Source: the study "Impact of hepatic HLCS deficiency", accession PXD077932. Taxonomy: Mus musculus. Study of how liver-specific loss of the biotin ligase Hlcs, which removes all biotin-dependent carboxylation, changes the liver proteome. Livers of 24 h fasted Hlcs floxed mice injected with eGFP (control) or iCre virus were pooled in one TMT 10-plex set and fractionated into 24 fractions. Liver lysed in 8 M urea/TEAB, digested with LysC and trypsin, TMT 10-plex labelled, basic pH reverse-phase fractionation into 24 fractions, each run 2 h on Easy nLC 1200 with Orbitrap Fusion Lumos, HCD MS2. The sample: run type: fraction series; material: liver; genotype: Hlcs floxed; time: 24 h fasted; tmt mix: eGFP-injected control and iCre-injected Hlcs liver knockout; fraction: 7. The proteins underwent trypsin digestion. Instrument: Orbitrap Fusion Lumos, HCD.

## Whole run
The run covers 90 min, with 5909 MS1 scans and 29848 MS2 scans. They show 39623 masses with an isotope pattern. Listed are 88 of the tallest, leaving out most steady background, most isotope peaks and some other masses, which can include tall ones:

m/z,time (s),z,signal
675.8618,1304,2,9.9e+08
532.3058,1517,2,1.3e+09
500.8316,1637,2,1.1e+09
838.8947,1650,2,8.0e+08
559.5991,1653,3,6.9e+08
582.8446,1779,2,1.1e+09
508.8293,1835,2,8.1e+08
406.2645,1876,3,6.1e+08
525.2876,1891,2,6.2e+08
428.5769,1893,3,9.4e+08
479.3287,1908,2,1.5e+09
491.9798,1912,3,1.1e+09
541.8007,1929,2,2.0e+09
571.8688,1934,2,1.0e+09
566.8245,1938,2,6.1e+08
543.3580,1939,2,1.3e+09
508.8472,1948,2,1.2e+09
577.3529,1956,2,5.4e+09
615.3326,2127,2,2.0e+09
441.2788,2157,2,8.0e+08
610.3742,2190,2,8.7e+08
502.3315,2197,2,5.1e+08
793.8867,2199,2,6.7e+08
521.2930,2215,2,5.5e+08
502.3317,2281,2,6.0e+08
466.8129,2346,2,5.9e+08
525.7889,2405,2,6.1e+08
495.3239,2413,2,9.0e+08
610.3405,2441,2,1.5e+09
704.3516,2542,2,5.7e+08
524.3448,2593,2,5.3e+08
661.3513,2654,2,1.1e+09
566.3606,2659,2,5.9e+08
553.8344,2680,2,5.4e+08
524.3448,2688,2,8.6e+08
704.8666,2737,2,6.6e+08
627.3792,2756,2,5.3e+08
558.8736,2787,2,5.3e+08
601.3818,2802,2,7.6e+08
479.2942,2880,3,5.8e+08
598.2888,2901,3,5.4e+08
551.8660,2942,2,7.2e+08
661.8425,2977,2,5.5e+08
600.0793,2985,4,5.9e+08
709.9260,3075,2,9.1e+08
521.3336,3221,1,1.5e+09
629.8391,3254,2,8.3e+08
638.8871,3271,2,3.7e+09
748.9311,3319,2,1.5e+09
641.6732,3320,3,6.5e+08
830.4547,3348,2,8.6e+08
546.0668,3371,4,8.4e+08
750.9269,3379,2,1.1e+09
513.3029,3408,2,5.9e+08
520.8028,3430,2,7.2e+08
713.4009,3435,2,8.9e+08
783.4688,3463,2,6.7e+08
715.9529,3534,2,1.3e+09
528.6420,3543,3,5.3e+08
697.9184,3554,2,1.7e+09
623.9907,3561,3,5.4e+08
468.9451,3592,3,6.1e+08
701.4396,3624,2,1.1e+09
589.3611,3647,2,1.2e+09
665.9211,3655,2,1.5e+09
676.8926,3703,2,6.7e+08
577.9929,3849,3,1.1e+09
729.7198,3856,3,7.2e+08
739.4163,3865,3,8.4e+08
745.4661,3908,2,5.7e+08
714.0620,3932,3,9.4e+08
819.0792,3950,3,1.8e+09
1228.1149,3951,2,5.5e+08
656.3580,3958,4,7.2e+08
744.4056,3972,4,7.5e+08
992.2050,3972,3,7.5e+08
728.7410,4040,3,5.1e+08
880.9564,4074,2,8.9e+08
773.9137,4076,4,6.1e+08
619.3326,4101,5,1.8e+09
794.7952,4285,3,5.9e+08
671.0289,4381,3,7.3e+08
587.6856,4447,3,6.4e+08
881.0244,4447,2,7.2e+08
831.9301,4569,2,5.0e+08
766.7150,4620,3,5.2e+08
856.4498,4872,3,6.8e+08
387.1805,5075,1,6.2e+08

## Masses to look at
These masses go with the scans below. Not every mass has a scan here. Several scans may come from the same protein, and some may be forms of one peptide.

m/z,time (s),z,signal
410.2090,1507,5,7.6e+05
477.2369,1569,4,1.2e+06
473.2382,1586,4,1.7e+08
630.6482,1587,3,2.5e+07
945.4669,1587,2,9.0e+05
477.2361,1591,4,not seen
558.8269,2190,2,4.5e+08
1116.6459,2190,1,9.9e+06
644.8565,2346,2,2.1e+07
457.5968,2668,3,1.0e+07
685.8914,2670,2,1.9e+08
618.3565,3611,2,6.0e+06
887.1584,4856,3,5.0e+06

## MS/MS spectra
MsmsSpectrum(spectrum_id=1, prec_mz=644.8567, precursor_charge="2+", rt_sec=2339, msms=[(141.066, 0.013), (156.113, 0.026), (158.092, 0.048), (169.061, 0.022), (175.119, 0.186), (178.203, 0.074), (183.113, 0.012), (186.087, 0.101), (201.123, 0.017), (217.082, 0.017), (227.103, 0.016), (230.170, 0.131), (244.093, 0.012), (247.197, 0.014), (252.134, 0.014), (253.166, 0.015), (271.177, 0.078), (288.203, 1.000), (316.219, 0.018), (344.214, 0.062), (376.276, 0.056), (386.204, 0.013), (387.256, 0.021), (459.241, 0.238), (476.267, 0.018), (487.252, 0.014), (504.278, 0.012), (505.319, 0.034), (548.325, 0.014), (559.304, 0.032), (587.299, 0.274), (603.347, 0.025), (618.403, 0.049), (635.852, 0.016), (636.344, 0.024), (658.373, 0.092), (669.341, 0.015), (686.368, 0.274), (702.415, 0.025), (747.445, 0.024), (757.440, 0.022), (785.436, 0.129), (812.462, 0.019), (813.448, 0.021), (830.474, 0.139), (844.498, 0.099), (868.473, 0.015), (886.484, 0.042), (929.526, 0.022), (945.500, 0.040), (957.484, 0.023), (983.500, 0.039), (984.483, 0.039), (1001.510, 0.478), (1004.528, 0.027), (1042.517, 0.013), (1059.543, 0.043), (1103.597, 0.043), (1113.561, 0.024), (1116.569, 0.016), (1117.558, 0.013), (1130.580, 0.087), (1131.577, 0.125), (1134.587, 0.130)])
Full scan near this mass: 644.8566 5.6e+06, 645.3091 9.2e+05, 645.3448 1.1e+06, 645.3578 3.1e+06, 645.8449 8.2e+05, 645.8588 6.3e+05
Fragment annotation: 158.09 (y1-NH3) | 175.12 (y1) | 183.11 (VT-H2O internal) | 201.12 (VT internal) | 217.08 (TD internal) | 230.17 (cleaved tag) | 244.09 (DQ internal) | 271.18 (y2-NH3) | 288.20 (y2) | 316.22 (a1) | 344.21 (b1) | 386.20 (y3-NH3) | 459.24 (b2) | 487.25 (y4-NH3) | 504.28 (y4) | 559.30 (a3) | 587.30 (b3) | 603.35 (y5) | 635.85 (precursor-H2O(2+)) | 636.34 (precursor-NH3(2+)) | 658.37 (a4) | 669.34 (b4-NH3) | 686.37 (b4) | 702.42 (y6) | 757.44 (a5) | 785.44 (b5) | 812.46 (y7-H2O) | 813.45 (y7-NH3) | 830.47 (y7) | 868.47 (b6-H2O) | 886.48 (b6) | 945.50 (y8) | 983.50 (b7-H2O) | 984.48 (b7-NH3) | 1001.51 (b7)
What it could be:
1. [+229.1629]-NDQVVTDLR (almost certain)
From: Argininosuccinate lyase (Asl, Q91YI0)

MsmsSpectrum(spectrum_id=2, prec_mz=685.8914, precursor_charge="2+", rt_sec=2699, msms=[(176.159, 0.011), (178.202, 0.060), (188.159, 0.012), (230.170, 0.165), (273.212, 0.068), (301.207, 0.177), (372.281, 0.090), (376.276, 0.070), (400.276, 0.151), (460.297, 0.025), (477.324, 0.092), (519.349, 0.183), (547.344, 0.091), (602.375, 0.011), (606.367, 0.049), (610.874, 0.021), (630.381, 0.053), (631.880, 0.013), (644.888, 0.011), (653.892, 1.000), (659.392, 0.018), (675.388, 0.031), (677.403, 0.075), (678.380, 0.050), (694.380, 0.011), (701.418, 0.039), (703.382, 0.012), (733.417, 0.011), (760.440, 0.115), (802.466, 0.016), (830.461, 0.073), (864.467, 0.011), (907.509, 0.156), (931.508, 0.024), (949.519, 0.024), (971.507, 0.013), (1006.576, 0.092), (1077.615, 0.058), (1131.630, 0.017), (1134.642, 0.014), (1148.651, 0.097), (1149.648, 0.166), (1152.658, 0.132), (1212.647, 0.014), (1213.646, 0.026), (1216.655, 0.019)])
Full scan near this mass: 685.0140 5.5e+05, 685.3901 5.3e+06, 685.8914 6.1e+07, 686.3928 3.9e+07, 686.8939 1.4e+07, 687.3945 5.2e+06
Fragment annotation: 230.17 (cleaved tag) | 273.21 (a1) | 301.21 (b1) | 372.28 (a2) | 376.28 (y1) | 400.28 (b2) | 460.30 (y2-NH3) | 477.32 (y2) | 519.35 (a3) | 547.34 (b3) | 606.37 (y3) | 630.38 (b4-CH4SO) | 653.89 (precursor-CH4SO(2+)) | 659.39 (y4-H2O) | 677.40 (y4) | 694.38 (b4) | 701.42 (b5-CH4SO) | 760.44 (y5-CH4SO) | 830.46 (b6-CH4SO) | 907.51 (y6-CH4SO) | 931.51 (b7-CH4SO) | 971.51 (y6) | 1006.58 (y7-CH4SO)
What it could be:
1. [+229.1629]-AVFM[+15.9949]AETK[+229.1629] (almost certain)
From: Argininosuccinate lyase (Asl, Q91YI0)

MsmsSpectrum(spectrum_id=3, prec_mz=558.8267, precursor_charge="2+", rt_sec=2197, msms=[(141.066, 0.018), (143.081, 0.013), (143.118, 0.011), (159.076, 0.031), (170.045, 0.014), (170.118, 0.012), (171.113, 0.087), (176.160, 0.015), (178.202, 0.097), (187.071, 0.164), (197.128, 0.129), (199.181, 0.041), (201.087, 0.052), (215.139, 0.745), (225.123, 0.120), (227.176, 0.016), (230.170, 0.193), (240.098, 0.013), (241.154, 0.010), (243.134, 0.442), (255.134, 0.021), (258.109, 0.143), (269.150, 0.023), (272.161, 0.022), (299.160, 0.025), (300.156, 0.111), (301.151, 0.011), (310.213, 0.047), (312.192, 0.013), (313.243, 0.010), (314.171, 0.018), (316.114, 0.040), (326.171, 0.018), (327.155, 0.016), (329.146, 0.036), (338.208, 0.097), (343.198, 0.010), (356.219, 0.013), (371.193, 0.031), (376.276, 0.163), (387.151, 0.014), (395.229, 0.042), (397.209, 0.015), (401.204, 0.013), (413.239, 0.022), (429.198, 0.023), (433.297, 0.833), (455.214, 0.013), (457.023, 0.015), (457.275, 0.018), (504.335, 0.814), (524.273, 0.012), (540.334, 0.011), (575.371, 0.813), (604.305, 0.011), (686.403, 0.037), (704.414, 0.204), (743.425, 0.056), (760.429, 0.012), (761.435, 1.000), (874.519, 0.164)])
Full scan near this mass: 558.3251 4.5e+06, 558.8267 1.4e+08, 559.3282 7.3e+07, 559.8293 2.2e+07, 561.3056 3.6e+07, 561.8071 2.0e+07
Fragment annotation: 143.08 (AA internal) | 143.12 (IG-CO internal) | 159.08 (GE-CO internal) | 171.11 (IG internal) | 187.07 (GE internal) | 199.18 (LI-CO internal) | 201.09 (EA internal) | 215.14 (a2) | 225.12 (b2-H2O) | 227.18 (LI internal) | 230.17 (cleaved tag) | 240.10 (GEA-H2O internal) | 243.13 (b2) | 258.11 (GEA internal) | 300.16 (IGE internal) | 329.15 (GEAA internal) | 338.21 (b3-H2O) | 356.22 (b3) | 371.19 (IGEA internal) | 376.28 (y1) | 395.23 (b4-H2O) | 413.24 (b4) | 433.30 (y2) | 504.34 (y3) | 524.27 (b5-H2O) | 575.37 (y4) | 686.40 (y5-H2O) | 704.41 (y5) | 743.43 (y6-H2O) | 761.44 (y6) | 874.52 (y7)
What it could be:
1. ELIGEAAGK[+229.1629] (almost certain)
From: Argininosuccinate lyase (Asl, Q91YI0)

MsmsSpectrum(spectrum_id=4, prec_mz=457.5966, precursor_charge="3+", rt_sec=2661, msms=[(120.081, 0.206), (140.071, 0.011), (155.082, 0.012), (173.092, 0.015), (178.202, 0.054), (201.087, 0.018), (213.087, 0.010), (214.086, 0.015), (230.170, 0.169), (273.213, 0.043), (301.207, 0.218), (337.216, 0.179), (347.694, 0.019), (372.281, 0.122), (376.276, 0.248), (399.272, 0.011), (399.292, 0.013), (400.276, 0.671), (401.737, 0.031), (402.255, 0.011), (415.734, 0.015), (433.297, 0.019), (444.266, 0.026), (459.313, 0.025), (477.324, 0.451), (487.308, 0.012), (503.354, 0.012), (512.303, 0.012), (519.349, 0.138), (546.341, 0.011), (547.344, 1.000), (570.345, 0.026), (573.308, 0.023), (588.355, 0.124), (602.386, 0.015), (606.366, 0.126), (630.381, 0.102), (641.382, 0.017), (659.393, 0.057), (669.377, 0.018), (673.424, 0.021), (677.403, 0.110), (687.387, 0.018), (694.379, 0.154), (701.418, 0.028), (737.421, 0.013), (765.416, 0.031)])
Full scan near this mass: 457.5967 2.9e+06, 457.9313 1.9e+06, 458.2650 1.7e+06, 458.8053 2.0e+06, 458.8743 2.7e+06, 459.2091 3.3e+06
Same neutral mass as scan 2, at another charge. Shared peaks include scan 2's b1, b2, b3, b4, y1, y2, y3 and y4.
Fragment annotation: 120.08 (imm F) | 173.09 (AE-CO internal) | 201.09 (AE internal) | 230.17 (cleaved tag) | 273.21 (a1) | 301.21 (b1) | 372.28 (a2) | 376.28 (y1) | 400.28 (b2) | 459.31 (y2-H2O) | 477.32 (y2) | 519.35 (a3) | 547.34 (b3) | 588.36 (y3-H2O) | 606.37 (y3) | 630.38 (b4-CH4SO) | 659.39 (y4-H2O) | 677.40 (y4) | 694.38 (b4) | 701.42 (b5-CH4SO) | 737.42 (a5) | 765.42 (b5)
What it could be:
1. [+229.1629]-AVFM[+15.9949]AETK[+229.1629] (almost certain)
From: Argininosuccinate lyase (Asl, Q91YI0)

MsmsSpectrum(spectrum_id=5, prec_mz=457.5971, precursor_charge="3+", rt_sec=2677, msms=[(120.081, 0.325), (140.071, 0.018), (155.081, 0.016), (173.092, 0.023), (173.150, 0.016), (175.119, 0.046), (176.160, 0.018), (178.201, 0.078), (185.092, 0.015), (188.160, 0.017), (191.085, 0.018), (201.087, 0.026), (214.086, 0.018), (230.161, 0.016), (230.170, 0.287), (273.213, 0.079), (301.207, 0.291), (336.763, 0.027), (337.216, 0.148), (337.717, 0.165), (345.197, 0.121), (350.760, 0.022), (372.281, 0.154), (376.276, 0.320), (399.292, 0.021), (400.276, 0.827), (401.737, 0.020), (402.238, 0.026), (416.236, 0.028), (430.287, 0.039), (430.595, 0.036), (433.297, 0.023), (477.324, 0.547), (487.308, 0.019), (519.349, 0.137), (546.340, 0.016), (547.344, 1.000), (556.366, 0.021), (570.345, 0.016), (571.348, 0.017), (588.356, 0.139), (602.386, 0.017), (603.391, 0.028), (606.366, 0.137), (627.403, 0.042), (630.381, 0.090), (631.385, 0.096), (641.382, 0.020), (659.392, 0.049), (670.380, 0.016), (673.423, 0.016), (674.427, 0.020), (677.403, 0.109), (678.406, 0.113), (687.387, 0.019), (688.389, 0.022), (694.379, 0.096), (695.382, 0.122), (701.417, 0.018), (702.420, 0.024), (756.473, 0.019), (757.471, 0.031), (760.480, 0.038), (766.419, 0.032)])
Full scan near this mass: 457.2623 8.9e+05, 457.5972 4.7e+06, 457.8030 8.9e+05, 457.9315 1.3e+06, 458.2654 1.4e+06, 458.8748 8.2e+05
The same neutral mass as scan 2, at another charge and at about the same time. The peaks in common include scan 2's b1, b2, b3, b4, y1, y2, y3 and y4.
Fragment annotation: 120.08 (imm F) | 173.09 (AE-CO internal) | 201.09 (AE internal) | 230.16 (y2-H2O(2+)) | 230.17 (cleaved tag) | 273.21 (a1) | 301.21 (b1) | 372.28 (a2) | 376.28 (y1) | 400.28 (b2) | 477.32 (y2) | 519.35 (a3) | 547.34 (b3) | 588.36 (y3-H2O) | 606.37 (y3) | 630.38 (b4-CH4SO) | 659.39 (y4-H2O) | 677.40 (y4) | 694.38 (b4) | 701.42 (b5-CH4SO)
What it could be:
1. [+229.1629]-AVFM[+15.9949]AETK[+229.1629] (almost certain)
From: Argininosuccinate lyase (Asl, Q91YI0)

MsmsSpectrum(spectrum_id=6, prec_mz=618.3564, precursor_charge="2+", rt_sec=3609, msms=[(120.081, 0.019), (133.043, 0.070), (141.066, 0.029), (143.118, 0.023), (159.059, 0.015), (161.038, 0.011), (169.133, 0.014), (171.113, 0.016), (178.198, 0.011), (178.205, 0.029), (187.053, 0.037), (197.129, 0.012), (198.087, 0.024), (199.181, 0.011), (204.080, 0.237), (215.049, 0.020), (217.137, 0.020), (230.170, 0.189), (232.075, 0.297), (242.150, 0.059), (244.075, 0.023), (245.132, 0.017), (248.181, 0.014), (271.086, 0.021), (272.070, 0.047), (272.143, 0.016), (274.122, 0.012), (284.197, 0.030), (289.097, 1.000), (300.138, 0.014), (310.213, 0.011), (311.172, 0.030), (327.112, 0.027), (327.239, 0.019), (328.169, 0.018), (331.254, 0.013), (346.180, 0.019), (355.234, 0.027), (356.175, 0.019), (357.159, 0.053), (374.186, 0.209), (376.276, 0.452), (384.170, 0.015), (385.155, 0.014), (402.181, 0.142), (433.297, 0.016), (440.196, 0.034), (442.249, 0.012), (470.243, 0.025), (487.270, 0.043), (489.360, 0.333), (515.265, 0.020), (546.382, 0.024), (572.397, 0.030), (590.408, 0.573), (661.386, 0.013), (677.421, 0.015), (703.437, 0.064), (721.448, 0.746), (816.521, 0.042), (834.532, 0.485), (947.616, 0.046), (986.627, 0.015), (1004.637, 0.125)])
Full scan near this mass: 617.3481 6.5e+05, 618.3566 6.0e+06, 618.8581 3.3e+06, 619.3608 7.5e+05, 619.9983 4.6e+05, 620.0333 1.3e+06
Fragment annotation: 133.04 (a1) | 143.12 (GL-CO internal) | 171.11 (GL internal) | 204.08 (a2) | 217.14 (LM-CO internal) | 230.17 (cleaved tag) | 232.08 (b2) | 242.15 (AGL internal) | 245.13 (LM internal) | 271.09 (b3-H2O) | 284.20 (GLL internal) | 289.10 (b3) | 328.17 (LMT-H2O internal) | 346.18 (LMT internal) | 355.23 (AGLL internal) | 374.19 (a4) | 376.28 (y1) | 384.17 (b4-H2O) | 402.18 (b4) | 487.27 (a5) | 489.36 (y2) | 515.27 (b5) | 572.40 (y3-H2O) | 590.41 (y3) | 703.44 (y4-H2O) | 721.45 (y4) | 816.52 (y5-H2O) | 834.53 (y5) | 947.62 (y6) | 986.63 (y7-H2O) | 1004.64 (y7)
What it could be:
1. C[+57.0215]AGLLMTLK[+229.1629] (almost certain)
From: Argininosuccinate lyase (Asl, Q91YI0)

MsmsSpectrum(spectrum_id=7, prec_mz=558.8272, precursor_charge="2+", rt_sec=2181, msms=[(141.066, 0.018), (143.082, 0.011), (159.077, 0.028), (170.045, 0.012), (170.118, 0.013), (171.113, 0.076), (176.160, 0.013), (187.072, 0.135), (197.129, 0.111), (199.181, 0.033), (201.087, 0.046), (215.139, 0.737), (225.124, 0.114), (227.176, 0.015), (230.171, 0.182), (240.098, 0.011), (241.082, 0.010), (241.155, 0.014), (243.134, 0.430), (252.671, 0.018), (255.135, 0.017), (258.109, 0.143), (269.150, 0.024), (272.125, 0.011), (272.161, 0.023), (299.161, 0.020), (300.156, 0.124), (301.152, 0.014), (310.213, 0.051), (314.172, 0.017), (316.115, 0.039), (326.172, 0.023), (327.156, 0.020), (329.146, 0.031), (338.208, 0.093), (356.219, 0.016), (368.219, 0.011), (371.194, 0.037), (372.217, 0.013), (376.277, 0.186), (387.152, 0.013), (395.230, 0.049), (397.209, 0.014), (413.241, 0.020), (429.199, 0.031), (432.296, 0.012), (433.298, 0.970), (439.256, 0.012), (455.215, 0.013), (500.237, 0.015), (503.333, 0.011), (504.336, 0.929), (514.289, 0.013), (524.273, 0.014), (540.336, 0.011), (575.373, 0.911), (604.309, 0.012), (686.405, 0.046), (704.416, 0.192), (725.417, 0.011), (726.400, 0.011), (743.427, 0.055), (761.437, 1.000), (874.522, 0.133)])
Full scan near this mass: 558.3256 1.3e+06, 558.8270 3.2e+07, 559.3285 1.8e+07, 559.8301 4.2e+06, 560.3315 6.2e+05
The same precursor as scan 3 and at about the same time. Recurring here: that scan's b4, y1, y2, y3, y4, y5, y6 and y7.
Fragment annotation: 143.08 (AA internal) | 159.08 (GE-CO internal) | 171.11 (IG internal) | 187.07 (GE internal) | 199.18 (LI-CO internal) | 201.09 (EA internal) | 215.14 (a2) | 225.12 (b2-H2O) | 227.18 (LI internal) | 230.17 (cleaved tag) | 240.10 (GEA-H2O internal) | 243.13 (b2) | 258.11 (GEA internal) | 272.13 (EAA internal) | 300.16 (IGE internal) | 329.15 (GEAA internal) | 338.21 (b3-H2O) | 356.22 (b3) | 371.19 (IGEA internal) | 372.22 (y6-H2O(2+)) | 376.28 (y1) | 395.23 (b4-H2O) | 413.24 (b4) | 433.30 (y2) | 504.34 (y3) | 524.27 (b5-H2O) | 575.37 (y4) | 686.41 (y5-H2O) | 704.42 (y5) | 743.43 (y6-H2O) | 761.44 (y6) | 874.52 (y7)
What it could be:
1. ELIGEAAGK[+229.1629] (almost certain)
From: Argininosuccinate lyase (Asl, Q91YI0)

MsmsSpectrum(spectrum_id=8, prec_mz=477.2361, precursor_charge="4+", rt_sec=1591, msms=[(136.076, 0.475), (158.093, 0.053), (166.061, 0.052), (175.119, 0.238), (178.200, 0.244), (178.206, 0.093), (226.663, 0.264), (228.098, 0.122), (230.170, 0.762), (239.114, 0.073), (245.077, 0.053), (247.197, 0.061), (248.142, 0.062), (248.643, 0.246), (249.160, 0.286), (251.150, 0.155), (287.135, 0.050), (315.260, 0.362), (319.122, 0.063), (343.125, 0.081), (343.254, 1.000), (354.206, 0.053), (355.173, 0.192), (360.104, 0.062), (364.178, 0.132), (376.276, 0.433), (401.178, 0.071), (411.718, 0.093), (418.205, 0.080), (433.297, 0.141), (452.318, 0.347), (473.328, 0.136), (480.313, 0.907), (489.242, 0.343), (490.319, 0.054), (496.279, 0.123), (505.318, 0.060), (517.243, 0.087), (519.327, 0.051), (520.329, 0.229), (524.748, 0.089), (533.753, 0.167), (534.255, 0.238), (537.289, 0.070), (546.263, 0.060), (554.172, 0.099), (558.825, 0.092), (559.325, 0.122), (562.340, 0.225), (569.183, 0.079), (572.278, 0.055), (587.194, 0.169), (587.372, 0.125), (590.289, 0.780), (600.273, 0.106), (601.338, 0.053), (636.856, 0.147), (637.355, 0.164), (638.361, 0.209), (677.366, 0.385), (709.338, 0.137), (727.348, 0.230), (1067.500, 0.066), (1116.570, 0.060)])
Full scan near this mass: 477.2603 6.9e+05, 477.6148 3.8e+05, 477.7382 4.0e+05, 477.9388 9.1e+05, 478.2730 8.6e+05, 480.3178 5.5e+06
Fragment annotation: 158.09 (y1-NH3) | 175.12 (y1) | 228.10 (P[+15.9949]N internal) | 230.17 (cleaved tag) | 239.11 (HT internal) | 245.08 (DE internal) | 251.15 (IH internal) | 287.14 (y2-NH3) | 315.26 (a1) | 343.13 (P[+15.9949]ND internal) | 343.25 (b1) | 354.21 (b4(2+)) | 355.17 (y6-H2O(2+)) | 360.10 (DED internal) | 364.18 (y6(2+)) | 401.18 (y3-NH3) | 411.72 (b5(2+)) | 418.21 (y3) | 452.32 (a2) | 480.31 (b2) | 489.24 (y4) | 524.75 (b7-H2O(2+)) | 533.75 (b7(2+)) | 572.28 (y5-H2O) | 587.19 (P[+15.9949]NDED internal) | 590.29 (y5) | 600.27 (y10(2+)) | 727.35 (y6)
What it could be:
1. [+229.1629]-LHP[+15.9949]NDEDIHTANER (more likely than not)
From: Argininosuccinate lyase (Asl, Q91YI0), if the peptide is right

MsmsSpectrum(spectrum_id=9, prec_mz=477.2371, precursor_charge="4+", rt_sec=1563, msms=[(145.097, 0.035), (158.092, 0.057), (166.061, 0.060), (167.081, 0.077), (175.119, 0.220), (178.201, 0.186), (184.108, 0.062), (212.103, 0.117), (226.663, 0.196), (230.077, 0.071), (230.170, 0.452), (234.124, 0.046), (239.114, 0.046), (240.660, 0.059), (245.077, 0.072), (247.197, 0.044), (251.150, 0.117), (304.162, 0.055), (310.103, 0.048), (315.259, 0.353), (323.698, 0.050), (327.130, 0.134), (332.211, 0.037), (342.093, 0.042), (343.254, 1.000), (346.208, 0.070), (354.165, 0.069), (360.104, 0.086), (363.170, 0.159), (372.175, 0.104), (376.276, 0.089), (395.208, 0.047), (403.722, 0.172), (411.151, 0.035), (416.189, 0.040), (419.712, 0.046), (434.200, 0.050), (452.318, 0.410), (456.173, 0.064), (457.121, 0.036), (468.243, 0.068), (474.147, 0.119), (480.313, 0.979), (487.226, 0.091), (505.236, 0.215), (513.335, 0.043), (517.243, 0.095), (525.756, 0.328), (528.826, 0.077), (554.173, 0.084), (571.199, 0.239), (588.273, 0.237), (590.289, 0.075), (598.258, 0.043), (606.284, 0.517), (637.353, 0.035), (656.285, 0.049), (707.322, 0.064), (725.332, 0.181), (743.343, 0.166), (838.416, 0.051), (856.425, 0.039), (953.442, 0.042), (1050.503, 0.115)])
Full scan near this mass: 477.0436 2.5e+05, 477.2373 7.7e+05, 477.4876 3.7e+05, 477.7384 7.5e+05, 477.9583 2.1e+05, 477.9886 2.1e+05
Fragment annotation: no ion series assigned
What it could be: not identified

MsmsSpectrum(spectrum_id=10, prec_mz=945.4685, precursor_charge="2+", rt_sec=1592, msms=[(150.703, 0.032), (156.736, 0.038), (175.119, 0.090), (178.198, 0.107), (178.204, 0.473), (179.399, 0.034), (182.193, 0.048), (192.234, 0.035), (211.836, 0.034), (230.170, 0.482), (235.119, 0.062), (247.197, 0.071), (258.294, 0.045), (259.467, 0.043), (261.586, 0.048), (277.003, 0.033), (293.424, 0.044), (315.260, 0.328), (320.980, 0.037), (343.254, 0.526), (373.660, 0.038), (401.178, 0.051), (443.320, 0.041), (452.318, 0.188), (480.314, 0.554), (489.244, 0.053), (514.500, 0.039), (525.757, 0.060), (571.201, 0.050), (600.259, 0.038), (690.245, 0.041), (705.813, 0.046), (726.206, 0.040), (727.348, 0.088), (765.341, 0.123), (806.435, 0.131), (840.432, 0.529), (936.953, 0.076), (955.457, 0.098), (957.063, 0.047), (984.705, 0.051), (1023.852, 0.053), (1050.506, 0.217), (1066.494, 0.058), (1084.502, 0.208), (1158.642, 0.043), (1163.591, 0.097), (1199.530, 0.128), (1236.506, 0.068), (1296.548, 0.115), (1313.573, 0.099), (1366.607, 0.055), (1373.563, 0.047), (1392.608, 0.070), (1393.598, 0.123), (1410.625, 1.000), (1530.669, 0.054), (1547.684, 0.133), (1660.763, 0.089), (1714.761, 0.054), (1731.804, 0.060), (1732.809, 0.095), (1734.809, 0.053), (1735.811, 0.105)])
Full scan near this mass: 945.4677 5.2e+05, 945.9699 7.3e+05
Fragment annotation: 175.12 (y1) | 230.17 (cleaved tag) | 235.12 (HP internal) | 315.26 (a1) | 343.25 (b1) | 401.18 (y3-NH3) | 452.32 (a2) | 480.31 (b2) | 489.24 (y4) | 525.76 (b7(2+)) | 571.20 (PNDED internal) | 705.81 (y12(2+)) | 727.35 (y6) | 765.34 (y13-H2O(2+)) | 806.44 (b5) | 840.43 (y7) | 936.95 (precursor-NH3(2+)) | 955.46 (y8) | 1050.51 (b7) | 1066.49 (y9-H2O) | 1084.50 (y9) | 1163.59 (b8) | 1199.53 (y10) | 1296.55 (y11-NH3) | 1313.57 (y11) | 1392.61 (y12-H2O) | 1393.60 (y12-NH3) | 1410.63 (y12) | 1530.67 (y13-NH3) | 1547.68 (y13)
What it could be:
1. [+229.1629]-LHPNDEDIHTANER (almost certain)
From: Argininosuccinate lyase (Asl, Q91YI0)

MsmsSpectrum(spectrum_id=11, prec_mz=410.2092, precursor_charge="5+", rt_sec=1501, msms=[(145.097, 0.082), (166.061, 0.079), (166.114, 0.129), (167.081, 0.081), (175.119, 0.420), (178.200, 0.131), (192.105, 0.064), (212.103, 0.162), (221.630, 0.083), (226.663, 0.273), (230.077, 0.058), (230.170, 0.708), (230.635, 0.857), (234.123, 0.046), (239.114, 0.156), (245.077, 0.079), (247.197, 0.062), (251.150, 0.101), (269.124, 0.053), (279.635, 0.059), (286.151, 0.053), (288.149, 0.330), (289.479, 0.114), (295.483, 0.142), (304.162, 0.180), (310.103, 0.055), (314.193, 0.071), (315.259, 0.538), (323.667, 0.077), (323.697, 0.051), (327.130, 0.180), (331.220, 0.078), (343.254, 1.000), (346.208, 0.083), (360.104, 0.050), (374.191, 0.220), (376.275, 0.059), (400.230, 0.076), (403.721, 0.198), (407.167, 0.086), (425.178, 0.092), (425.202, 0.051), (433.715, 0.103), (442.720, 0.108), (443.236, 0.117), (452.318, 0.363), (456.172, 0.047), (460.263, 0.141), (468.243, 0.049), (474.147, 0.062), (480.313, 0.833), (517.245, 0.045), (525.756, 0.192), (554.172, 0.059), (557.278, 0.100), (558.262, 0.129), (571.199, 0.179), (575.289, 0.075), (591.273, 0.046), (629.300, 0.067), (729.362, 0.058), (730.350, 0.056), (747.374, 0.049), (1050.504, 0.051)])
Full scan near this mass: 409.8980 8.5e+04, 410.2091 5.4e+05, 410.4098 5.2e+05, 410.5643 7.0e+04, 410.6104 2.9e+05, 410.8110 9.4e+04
Against scan 10, the neutral mass is about 157.09 Da heavier. The peaks in common include that scan's b1, b2, b7, b7(2+) and y1.
Fragment annotation: 166.11 (y2(2+)) | 175.12 (y1) | 212.10 (PN internal) | 221.63 (y3-H2O(2+)) | 230.08 (ND internal) | 230.17 (cleaved tag) | 230.64 (y3(2+)) | 239.11 (HT internal) | 245.08 (DE internal) | 251.15 (IH internal) | 279.64 (y4-NH3(2+)) | 286.15 (ER internal) | 288.15 (y4(2+)) | 295.48 (y7(3+)) | 314.19 (y2-NH3) | 315.26 (a1) | 323.67 (y5(2+)) | 327.13 (PND internal) | 331.22 (y2) | 343.25 (b1) | 346.21 (b4(2+)) | 360.10 (DED internal) | 374.19 (y6(2+)) | 403.72 (b5(2+)) | 425.18 (HTAN[+0.9840] internal) | 433.72 (y7-H2O(2+)) | 442.72 (y7(2+)) | 443.24 (y3-NH3) | 452.32 (a2) | 456.17 (PNDE internal) | 460.26 (y3) | 468.24 (b6(2+)) | 474.15 (NDED internal) | 480.31 (b2) | 517.25 (b7-NH3(2+)) | 525.76 (b7(2+)) | 557.28 (y4-H2O) | 558.26 (y4-NH3) | 571.20 (PNDED internal) | 575.29 (y4) | 629.30 (y5-NH3) | 729.36 (y6-H2O) | 730.35 (y6-NH3) | 747.37 (y6) | 1050.50 (b7)
What it could be:
1. [+229.1629]-LHPNDEDIHTAN[+0.9840]ERR (almost certain)
From: Argininosuccinate lyase (Asl, Q91YI0)

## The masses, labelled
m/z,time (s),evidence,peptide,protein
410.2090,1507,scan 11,[+229.1629]-LHPNDEDIHTAN[+0.9840]ERR,Asl
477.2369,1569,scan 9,unknown,-
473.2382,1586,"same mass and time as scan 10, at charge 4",[+229.1629]-LHPNDEDIHTANER,Asl
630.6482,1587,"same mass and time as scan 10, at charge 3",[+229.1629]-LHPNDEDIHTANER,Asl
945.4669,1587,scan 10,[+229.1629]-LHPNDEDIHTANER,Asl
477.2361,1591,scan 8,[+229.1629]-LHP[+15.9949]NDEDIHTANER (uncertain),"Asl, if the peptide is right"
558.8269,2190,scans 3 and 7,ELIGEAAGK[+229.1629],Asl
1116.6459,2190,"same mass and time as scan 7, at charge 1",ELIGEAAGK[+229.1629],Asl
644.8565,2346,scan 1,[+229.1629]-NDQVVTDLR,Asl
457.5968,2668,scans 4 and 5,[+229.1629]-AVFM[+15.9949]AETK[+229.1629],Asl
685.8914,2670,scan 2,[+229.1629]-AVFM[+15.9949]AETK[+229.1629],Asl
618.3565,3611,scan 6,C[+57.0215]AGLLMTLK[+229.1629],Asl
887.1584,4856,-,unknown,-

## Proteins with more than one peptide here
- Scans 1, 2, 3, 4, 5, 6, 7, 10 and 11: 6 peptides of Argininosuccinate lyase (Asl, Q91YI0). These scans cover residues 81-95, 98-106, 114-122, 307-315 and 394-401 of its 464 residues. Scan 8 may belong here too.